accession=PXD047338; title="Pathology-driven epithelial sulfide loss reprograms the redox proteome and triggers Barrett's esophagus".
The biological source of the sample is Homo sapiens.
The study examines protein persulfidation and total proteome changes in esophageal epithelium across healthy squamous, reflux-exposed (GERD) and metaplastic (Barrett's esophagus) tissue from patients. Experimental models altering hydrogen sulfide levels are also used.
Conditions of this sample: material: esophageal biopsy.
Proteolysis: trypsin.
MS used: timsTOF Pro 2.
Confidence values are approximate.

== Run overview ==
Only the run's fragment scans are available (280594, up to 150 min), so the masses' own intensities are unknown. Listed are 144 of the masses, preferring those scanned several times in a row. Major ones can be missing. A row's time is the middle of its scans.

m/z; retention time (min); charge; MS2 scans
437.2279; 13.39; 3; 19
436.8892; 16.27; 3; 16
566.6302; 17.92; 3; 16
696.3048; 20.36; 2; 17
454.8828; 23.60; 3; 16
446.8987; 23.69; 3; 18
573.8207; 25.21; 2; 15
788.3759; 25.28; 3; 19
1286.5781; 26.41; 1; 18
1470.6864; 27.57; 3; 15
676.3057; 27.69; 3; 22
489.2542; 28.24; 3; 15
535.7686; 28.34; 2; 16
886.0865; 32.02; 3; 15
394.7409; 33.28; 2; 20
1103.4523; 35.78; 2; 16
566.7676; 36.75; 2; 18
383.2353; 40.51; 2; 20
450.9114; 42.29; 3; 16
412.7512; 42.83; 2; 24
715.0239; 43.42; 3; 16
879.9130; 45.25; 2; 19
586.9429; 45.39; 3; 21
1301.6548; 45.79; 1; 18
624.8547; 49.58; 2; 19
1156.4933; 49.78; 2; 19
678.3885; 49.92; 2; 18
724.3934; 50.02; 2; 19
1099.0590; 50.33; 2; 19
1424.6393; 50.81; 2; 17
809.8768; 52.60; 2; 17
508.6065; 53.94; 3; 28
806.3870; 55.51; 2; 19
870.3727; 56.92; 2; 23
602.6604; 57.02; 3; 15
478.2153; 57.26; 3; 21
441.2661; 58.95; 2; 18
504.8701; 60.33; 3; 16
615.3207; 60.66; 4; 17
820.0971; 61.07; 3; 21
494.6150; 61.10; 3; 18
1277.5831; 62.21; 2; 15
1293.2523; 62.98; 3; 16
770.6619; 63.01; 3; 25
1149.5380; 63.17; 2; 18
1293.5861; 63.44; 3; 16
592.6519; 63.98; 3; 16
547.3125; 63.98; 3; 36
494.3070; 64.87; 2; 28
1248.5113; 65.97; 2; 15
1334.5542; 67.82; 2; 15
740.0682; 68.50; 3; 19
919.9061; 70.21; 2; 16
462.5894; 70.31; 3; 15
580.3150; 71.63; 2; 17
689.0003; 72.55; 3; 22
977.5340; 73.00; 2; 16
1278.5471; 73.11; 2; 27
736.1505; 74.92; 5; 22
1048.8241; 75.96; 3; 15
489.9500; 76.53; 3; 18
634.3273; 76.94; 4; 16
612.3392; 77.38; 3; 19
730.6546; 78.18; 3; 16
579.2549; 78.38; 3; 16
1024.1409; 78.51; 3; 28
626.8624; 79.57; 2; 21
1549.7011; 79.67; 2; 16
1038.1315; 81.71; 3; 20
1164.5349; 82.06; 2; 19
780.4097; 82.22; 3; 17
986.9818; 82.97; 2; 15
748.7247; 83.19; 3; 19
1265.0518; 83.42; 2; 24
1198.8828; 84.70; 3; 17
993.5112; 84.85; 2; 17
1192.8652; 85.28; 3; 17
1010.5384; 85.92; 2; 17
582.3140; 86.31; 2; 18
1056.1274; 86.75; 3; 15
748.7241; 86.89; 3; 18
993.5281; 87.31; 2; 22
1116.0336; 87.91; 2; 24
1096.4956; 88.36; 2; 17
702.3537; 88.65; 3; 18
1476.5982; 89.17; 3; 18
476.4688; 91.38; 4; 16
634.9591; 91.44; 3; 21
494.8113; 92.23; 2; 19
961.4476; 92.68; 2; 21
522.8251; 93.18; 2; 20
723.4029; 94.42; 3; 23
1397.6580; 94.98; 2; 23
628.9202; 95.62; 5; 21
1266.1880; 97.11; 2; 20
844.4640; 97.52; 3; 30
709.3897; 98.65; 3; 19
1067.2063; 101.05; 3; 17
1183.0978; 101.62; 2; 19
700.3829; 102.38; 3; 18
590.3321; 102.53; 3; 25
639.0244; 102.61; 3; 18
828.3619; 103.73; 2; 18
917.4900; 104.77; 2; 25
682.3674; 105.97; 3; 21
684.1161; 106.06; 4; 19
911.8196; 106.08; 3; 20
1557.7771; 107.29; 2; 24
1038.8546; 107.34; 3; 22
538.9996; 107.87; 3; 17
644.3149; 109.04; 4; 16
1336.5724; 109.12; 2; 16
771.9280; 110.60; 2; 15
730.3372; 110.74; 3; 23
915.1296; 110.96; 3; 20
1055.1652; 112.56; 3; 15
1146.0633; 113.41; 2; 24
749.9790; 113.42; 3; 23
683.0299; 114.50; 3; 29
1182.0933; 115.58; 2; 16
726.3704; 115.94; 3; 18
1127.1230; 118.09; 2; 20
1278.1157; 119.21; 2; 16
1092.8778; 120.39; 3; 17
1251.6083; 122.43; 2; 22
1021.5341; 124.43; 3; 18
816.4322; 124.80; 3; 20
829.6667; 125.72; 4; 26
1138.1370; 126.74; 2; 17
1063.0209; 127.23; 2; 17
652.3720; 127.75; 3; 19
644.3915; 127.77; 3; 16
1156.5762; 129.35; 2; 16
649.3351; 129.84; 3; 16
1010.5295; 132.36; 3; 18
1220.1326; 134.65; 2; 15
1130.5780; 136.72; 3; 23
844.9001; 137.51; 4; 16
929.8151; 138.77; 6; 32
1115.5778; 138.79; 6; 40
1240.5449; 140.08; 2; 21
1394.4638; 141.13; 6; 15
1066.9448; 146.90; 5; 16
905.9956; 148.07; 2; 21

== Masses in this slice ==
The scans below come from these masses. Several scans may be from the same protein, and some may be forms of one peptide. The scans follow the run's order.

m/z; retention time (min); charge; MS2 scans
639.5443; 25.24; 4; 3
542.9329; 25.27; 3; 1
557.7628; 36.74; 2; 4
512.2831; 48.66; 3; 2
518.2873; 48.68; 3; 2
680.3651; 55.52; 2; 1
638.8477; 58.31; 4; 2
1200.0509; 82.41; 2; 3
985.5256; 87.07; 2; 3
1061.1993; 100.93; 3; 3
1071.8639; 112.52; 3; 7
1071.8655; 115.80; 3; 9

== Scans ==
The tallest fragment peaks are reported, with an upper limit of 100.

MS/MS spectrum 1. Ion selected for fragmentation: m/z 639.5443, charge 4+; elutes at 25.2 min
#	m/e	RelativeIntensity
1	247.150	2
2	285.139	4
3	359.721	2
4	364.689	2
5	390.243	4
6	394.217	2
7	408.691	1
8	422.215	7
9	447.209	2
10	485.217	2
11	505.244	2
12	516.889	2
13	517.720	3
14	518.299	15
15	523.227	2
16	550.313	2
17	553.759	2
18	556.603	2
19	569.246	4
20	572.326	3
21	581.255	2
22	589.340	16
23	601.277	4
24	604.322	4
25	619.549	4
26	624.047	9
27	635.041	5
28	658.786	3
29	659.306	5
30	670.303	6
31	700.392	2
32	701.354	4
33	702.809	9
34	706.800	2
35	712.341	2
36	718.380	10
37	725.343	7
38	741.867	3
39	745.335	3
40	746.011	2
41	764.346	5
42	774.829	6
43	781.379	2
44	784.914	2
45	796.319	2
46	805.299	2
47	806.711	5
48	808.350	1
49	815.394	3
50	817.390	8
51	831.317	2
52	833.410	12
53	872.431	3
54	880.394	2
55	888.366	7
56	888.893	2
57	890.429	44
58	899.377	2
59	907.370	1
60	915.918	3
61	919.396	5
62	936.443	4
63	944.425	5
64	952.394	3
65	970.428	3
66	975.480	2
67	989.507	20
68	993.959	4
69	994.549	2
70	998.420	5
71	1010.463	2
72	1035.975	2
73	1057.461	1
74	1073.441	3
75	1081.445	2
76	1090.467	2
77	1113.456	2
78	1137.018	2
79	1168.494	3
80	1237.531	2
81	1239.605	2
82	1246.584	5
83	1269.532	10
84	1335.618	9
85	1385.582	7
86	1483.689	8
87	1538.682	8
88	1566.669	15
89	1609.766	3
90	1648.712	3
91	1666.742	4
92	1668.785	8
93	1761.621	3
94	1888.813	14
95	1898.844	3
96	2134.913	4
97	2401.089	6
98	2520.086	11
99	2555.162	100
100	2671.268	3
Assignments: 2555.162 (parent), 890.429 (y8), 989.507 (y9), 589.340 (y5), 1566.669 (b14), 518.299 (y4), 833.410 (y7), 718.380 (y6), 888.366 (b8), 725.343 (b7), 422.215 (b4), 1385.582 (b13-H2O), 2401.089 (y22-NH3), 774.829 (b14-H2O^2+), 944.425 (y17^2+), 635.041 (parent-H2O^4+), 919.396 (b17^2+), 806.711 (y22^3+), 701.354 (y6-NH3), 569.246 (b5), 993.959 (y18^2+), 604.322 (b6-CH4SO), 390.243 (y3), 601.277 (b11^2+), 815.394 (y7-H2O), 1073.441 (b10), 1648.712 (b15-NH3), 658.786 (b12^2+), 572.326 (y5-NH3), 872.431 (y8-H2O), 741.867 (y13^2+), 915.918 (y16^2+), 394.217 (a4), 556.603 (y15^3+), 1137.018 (y21-NH3^2+), 1239.605 (y11), 408.691 (y7-NH3^2+)
Putative peptide: HQGVM(+15.99)VGM(+31.99)GQKDSYVGDEAQSKR
Est. probability: 0.90
Source protein: Actin, cytoplasmic 2 (ACTG1, P63261) (or a close relative)

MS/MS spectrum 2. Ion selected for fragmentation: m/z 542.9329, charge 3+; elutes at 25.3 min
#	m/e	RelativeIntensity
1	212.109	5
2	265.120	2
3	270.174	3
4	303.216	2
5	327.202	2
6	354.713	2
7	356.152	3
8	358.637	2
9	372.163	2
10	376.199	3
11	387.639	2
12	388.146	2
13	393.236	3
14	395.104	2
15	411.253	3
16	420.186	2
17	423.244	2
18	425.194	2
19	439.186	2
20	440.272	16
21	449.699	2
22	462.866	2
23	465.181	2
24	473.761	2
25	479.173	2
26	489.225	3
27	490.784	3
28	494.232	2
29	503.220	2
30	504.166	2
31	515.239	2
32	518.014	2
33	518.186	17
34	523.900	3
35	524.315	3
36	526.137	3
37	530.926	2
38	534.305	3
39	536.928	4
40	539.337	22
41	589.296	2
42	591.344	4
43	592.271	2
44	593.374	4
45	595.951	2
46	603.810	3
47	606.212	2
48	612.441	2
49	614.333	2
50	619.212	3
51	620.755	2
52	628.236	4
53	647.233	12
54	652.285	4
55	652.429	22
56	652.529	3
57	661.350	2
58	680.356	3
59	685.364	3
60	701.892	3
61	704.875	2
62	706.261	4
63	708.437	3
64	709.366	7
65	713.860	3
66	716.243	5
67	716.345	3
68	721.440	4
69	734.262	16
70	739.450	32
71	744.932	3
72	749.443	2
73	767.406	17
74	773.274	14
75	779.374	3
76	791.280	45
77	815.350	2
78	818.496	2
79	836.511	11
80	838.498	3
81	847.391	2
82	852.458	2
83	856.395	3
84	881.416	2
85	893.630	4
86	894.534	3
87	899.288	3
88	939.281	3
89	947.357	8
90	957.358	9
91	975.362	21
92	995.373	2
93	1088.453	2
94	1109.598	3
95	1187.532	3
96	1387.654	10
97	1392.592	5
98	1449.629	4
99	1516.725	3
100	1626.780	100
Assignments: 1626.780 (parent), 791.280 (b7), 739.450 (y6), 652.429 (y5), 539.337 (y4), 975.362 (b9), 518.186 (b4), 440.272 (y3), 734.262 (b6), 773.274 (b7-H2O), 647.233 (b5), 836.511 (y7), 957.358 (b9-H2O), 716.243 (b6-H2O), 536.928 (parent-H2O^3+), 721.440 (y6-H2O), 490.784 (y9^2+), 1109.598 (y10), 534.305 (PSIVH internal), 393.236 (VHR internal), 1187.532 (b11), 270.174 (y4^2+), 603.810 (y11^2+), 818.496 (y7-H2O), 303.216 (y2), 1088.453 (b10), 423.244 (y3-NH3)
Putative peptide: QEYD(-18.01)ESGPSIVHRK
Est. probability: 0.65
Other possibilities: QEYDE(-18.01)SGPSIVHRK 0.15; QE(-18.01)YDESGPSIVHRK 0.05
The doubt is over which residue is modified.
Source protein: Actin, cytoplasmic 2 (ACTG1, P63261) (or a close relative)

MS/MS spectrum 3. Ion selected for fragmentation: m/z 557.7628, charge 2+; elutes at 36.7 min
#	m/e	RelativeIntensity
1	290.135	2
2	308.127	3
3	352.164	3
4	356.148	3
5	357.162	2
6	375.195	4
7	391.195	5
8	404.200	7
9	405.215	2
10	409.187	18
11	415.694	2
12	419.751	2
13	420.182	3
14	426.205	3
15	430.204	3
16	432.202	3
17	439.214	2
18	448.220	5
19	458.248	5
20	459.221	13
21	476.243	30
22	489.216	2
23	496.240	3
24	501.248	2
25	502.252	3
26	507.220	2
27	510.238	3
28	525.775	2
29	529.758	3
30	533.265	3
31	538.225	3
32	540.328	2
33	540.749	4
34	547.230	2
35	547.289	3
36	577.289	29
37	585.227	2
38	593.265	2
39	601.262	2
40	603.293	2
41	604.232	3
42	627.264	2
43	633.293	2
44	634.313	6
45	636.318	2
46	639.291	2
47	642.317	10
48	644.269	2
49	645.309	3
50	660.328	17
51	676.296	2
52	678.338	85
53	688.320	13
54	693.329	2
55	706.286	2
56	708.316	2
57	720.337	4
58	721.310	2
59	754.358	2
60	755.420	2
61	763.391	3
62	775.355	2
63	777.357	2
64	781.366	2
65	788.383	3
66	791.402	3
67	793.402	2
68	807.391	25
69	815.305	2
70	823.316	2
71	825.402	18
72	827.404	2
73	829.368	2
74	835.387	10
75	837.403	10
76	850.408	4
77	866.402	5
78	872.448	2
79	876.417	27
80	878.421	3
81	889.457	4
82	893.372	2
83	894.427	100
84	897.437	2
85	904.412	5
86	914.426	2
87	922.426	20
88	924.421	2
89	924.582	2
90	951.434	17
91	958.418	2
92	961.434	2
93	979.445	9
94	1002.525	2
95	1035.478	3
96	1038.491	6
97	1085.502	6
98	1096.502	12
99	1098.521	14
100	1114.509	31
Assignments: nothing assigned
Putative peptide: unidentified

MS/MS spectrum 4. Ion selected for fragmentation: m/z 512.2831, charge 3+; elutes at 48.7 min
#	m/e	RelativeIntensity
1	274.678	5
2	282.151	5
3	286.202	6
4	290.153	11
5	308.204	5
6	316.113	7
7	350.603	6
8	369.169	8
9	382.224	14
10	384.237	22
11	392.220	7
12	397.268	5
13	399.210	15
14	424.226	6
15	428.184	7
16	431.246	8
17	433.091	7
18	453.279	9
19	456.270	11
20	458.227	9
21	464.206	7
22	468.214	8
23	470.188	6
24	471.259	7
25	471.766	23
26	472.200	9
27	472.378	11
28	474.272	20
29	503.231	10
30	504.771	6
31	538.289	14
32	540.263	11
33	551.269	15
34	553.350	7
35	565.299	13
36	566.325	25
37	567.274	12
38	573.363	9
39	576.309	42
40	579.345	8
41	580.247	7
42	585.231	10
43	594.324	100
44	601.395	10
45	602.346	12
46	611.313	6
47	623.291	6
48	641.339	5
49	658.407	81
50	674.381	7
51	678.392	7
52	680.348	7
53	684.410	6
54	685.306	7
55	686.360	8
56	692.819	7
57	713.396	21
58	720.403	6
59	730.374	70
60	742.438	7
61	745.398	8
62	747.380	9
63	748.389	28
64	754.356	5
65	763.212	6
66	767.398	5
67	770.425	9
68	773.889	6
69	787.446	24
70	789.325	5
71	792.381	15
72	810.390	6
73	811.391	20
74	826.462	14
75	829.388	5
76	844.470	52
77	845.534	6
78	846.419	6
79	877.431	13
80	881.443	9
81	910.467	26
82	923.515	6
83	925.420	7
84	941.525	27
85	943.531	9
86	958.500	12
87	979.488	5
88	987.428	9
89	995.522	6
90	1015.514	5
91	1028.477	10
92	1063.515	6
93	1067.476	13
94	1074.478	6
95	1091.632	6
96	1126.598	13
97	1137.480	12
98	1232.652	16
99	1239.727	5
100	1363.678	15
Assignments: 594.324 (b6), 658.407 (y6), 730.374 (b8-H2O), 844.470 (y8), 576.309 (b6-H2O), 748.389 (b8), 941.525 (y9), 566.325 (a6), 787.446 (y7), 826.462 (y8-H2O), 877.431 (b9), 601.395 (y5), 770.425 (y7-NH3), 686.360 (b14-NH3^2+), 471.259 (y9^2+), 392.220 (b4-H2O), 316.113 (EGE internal), 923.515 (y9-H2O), 1063.515 (b11)
Putative peptide: E(-18.01)VAKPSPGEGEVLLK
Est. probability: 0.25
Other possibilities: EVAKPS(-18.01)PGEGEVLLK 0.15
The doubt is over which residue is modified.
Source protein: Quinone oxidoreductase PIG3 (TP53I3, Q53FA7), if the peptide is right

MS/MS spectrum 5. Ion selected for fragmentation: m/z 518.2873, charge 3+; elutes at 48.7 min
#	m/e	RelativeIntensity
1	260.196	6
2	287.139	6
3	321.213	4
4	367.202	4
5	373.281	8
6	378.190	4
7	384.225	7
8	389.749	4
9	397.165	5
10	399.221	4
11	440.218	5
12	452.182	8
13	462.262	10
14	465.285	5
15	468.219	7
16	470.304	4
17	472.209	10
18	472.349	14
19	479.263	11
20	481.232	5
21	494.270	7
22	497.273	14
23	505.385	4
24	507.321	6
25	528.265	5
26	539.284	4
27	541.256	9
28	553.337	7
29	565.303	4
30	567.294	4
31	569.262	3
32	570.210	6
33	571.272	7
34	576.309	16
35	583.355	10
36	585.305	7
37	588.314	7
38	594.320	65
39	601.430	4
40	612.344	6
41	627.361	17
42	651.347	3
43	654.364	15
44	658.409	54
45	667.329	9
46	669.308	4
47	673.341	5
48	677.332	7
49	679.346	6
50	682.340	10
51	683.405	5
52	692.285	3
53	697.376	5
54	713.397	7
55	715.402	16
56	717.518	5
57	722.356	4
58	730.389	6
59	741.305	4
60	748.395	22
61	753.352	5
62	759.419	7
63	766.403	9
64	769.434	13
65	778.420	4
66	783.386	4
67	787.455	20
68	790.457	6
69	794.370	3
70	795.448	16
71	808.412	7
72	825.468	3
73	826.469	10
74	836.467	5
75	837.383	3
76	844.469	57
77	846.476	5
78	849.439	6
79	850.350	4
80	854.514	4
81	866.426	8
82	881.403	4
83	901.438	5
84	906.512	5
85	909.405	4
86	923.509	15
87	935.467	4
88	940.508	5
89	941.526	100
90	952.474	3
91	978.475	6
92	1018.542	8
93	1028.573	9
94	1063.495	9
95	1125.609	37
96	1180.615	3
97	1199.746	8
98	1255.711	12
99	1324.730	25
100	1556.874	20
Assignments: 941.526 (y9), 594.320 (b6-H2O), 844.469 (y8), 658.409 (y6), 1125.609 (y11), 1324.730 (y13), 748.395 (b8-H2O), 787.455 (y7), 627.361 (y12^2+), 654.364 (y13-NH3^2+), 923.509 (y9-H2O), 472.349 (y4), 769.434 (y7-H2O), 826.469 (y8-H2O), 462.262 (y9-H2O^2+), 1028.573 (y10), 541.256 (b11^2+), 1063.495 (b11-H2O), 766.403 (b8), 373.281 (y3), 384.225 (AKPS internal), 468.219 (b10-NH3^2+), 612.344 (b6), 260.196 (y2), 399.221 (GEVL internal), 952.474 (b10)
Putative peptide: EVAKPSPGEGEVLLK
Est. probability: 0.99
Source protein: Quinone oxidoreductase PIG3 (TP53I3, Q53FA7)

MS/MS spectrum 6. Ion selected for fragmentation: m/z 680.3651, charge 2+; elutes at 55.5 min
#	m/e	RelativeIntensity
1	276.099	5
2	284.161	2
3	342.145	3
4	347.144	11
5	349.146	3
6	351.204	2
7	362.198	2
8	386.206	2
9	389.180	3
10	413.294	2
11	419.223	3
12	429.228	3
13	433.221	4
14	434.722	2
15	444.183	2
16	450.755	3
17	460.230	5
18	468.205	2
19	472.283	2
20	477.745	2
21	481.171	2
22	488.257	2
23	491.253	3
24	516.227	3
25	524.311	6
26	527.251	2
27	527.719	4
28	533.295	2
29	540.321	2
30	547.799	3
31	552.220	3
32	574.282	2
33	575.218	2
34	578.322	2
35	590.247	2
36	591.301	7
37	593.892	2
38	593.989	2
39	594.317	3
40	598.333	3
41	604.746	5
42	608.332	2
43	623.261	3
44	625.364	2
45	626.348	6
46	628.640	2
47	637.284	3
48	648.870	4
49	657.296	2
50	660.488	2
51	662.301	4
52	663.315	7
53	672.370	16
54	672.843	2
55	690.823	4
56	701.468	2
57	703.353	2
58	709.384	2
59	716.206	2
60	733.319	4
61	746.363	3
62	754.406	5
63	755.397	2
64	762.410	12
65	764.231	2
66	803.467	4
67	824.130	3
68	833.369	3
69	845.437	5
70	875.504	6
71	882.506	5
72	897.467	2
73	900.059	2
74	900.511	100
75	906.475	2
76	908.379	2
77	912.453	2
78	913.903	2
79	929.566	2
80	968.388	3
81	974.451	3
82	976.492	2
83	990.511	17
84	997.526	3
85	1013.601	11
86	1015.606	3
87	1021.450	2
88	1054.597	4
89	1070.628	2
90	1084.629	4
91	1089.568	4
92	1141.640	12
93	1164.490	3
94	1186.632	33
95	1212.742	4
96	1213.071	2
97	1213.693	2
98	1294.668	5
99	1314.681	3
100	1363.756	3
Assignments: 900.511 (y9), 672.370 (y7-H2O), 1141.640 (y12), 1013.601 (y10), 347.144 (b4), 591.301 (y6), 882.506 (y9-H2O), 460.230 (b5), 276.099 (b3), 1084.629 (y11), 803.467 (y8), 419.223 (y4), 450.755 (y9^2+), 598.333 (y13-NH3^2+), 362.198 (y3), 574.282 (y6-NH3)
Putative peptide: M(+15.99)AGAIPLVTAGSQK
Est. probability: 0.99
Source protein: Quinone oxidoreductase PIG3 (TP53I3, Q53FA7)

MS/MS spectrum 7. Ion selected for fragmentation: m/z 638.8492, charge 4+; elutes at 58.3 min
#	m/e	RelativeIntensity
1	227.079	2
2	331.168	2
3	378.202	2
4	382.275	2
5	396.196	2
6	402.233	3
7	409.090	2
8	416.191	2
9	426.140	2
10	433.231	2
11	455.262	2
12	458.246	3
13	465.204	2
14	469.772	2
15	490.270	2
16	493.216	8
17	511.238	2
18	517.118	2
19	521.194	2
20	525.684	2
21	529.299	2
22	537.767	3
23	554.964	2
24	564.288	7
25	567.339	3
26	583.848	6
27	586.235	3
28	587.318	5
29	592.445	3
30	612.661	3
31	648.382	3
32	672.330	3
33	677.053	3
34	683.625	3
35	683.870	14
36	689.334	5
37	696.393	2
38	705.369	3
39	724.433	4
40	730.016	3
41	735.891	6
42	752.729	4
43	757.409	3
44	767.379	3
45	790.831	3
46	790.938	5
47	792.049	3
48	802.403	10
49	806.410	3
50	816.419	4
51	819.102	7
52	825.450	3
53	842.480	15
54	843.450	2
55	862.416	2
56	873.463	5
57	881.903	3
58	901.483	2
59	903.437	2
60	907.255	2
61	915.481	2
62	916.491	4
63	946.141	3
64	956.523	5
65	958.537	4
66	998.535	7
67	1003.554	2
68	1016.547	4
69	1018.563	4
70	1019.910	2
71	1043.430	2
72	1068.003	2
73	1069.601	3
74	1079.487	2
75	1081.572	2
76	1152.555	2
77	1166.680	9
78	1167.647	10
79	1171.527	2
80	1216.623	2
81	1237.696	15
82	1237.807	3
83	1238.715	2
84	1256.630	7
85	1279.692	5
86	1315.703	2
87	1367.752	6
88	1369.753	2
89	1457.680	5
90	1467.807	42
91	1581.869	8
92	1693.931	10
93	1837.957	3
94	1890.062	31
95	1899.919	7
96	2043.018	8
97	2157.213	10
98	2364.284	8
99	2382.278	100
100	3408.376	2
Assignments: 2382.278 (y21), 1467.807 (y13), 1890.062 (y17), 842.480 (y7), 1237.696 (y11), 683.870 (y12^2+), 1693.931 (y15), 1166.680 (y10), 2364.284 (y21-H2O), 956.523 (y8), 790.938 (y14^2+), 825.450 (y7-NH3), 1069.601 (y9), 1315.703 (b12)
Putative peptide: VAPEEHPVLLTEAPLNPKANREK
Est. probability: 0.99
Source protein: Actin, cytoplasmic 2 (ACTG1, P63261) (or a close relative)

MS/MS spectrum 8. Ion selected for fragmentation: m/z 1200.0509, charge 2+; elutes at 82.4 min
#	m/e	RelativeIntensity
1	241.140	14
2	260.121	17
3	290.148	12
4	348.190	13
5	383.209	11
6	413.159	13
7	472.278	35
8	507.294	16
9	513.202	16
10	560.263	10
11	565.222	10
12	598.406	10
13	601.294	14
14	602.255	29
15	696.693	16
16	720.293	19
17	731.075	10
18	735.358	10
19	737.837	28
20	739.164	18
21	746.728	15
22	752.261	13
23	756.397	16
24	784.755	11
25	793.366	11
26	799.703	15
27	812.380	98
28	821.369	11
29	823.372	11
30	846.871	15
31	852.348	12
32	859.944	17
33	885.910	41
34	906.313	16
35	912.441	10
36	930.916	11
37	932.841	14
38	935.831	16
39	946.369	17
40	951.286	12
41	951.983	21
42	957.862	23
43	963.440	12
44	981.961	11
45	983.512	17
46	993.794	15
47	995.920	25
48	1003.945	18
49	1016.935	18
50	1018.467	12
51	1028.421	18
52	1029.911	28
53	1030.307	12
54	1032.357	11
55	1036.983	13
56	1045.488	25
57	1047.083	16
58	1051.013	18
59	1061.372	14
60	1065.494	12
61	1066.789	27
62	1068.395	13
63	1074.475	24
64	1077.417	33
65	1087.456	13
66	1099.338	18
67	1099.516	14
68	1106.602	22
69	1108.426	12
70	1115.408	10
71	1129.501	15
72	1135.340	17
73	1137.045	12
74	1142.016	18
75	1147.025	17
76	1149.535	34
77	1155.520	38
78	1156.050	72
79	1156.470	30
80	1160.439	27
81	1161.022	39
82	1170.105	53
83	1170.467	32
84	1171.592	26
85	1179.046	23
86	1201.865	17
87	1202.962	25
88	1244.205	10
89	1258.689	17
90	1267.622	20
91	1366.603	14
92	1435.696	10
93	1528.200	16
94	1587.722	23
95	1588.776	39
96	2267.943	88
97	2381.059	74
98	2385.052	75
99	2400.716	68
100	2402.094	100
Assignments: 812.380 (y7), 1155.520 (b22^2+), 472.278 (b5), 1149.535 (y10), 602.255 (y5), 1045.488 (b20^2+), 1587.722 (b16), 260.121 (b3), 601.294 (b6-H2O), 821.369 (b8)
Putative peptide: TTGIVM(+15.99)DSGDGVTHTVPIYEGYA
Est. probability: 0.65
Source protein: Actin, cytoplasmic 2 (ACTG1, P63261) (or a close relative), if the peptide is right

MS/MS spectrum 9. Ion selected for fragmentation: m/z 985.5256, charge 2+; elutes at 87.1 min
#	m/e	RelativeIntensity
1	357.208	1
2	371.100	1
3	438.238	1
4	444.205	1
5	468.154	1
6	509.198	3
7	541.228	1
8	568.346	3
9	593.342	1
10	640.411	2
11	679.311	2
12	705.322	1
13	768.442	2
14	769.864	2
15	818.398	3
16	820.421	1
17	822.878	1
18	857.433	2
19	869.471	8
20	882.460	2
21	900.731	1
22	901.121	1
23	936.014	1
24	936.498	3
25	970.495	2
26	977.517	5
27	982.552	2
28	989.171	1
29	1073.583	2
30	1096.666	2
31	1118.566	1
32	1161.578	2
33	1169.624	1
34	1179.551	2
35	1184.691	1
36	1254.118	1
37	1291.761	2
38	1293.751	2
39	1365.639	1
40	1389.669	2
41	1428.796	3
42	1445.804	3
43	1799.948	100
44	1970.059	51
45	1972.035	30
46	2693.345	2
Assignments: 1799.948 (y16), 1970.059 (parent), 869.471 (y8), 509.198 (P(+15.99)EEH internal), 1428.796 (y13), 568.346 (y5), 970.495 (b9-H2O), 1291.761 (y12), 679.311 (b6), 982.552 (y9), 705.322 (P(+15.99)EEHPV internal), 936.014 (y17^2+)
Putative peptide: VAP(+15.99)EEHPVLLTEAPLNPK
Est. probability: 0.30
Other possibilities: VAPEEH(+15.99)PVLLTEAPLNPK 0.10
The doubt is over which residue is modified.
Source protein: Actin, cytoplasmic 2 (ACTG1, P63261) (or a close relative), if the peptide is right

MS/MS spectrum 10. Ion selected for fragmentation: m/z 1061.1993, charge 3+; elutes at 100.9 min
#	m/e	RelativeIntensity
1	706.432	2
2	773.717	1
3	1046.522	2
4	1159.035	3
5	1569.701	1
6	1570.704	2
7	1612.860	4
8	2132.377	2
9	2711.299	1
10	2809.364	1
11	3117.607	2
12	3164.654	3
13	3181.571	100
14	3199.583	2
Assignments: nothing assigned
Putative peptide: no peptide assigned

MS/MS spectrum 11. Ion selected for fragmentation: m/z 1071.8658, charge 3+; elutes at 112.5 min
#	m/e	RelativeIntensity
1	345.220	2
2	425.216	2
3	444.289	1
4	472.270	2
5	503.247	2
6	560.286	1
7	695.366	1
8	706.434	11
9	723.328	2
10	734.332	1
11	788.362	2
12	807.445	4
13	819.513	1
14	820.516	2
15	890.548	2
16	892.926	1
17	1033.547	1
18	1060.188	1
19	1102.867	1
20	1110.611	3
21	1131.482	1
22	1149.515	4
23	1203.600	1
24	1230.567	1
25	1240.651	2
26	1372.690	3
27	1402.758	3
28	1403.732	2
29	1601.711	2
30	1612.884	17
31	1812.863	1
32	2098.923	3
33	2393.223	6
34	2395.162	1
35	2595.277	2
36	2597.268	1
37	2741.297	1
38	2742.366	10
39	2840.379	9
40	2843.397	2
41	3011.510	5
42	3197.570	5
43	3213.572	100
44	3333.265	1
Assignments: nothing assigned
Putative peptide: no confident match

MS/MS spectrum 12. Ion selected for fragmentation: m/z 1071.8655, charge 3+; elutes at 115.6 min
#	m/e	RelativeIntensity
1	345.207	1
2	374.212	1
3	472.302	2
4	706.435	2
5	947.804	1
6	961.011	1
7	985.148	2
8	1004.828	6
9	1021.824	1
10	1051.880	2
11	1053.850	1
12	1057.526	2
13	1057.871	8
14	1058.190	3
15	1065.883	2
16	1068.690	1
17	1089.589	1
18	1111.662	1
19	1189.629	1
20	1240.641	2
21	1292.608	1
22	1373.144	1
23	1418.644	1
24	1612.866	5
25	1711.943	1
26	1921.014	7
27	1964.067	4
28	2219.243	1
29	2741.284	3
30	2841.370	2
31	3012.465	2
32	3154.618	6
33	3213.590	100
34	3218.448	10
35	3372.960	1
Assignments: nothing assigned
Putative peptide: no confident match

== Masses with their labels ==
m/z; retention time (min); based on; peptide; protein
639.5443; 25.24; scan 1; HQGVM(+15.99)VGM(+31.99)GQKDSYVGDEAQSKR; ACTG1 (or a close relative)
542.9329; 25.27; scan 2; QEYD(-18.01)ESGPSIVHRK (site uncertain); ACTG1 (or a close relative)
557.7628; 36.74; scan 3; no label; -
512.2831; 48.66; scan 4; E(-18.01)VAKPSPGEGEVLLK (only a guess); TP53I3, if the peptide is right
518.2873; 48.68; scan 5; EVAKPSPGEGEVLLK; TP53I3
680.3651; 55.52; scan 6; M(+15.99)AGAIPLVTAGSQK; TP53I3
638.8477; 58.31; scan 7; VAPEEHPVLLTEAPLNPKANREK; ACTG1 (or a close relative)
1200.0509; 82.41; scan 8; TTGIVM(+15.99)DSGDGVTHTVPIYEGYA (uncertain); ACTG1 (or a close relative), if the peptide is right
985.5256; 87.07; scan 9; VAP(+15.99)EEHPVLLTEAPLNPK (only a guess); ACTG1 (or a close relative), if the peptide is right
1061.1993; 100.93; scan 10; no label; -
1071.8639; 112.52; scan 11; no label; -
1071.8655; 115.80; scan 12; no label; -

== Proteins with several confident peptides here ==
- Scans 1, 2 and 7: 3 peptides of Actin, cytoplasmic 2 (ACTG1, P63261). These scans cover residues 40-62, 96-118 and 360-373 of its 375 residues. Each could also come from a close relative. Scans 8 and 9 may belong here too.
- Scans 5 and 6: 2 peptides of Quinone oxidoreductase PIG3 (TP53I3, Q53FA7). These scans cover residues 19-33 and 163-176 of its 332 residues. Scan 4 may belong here too.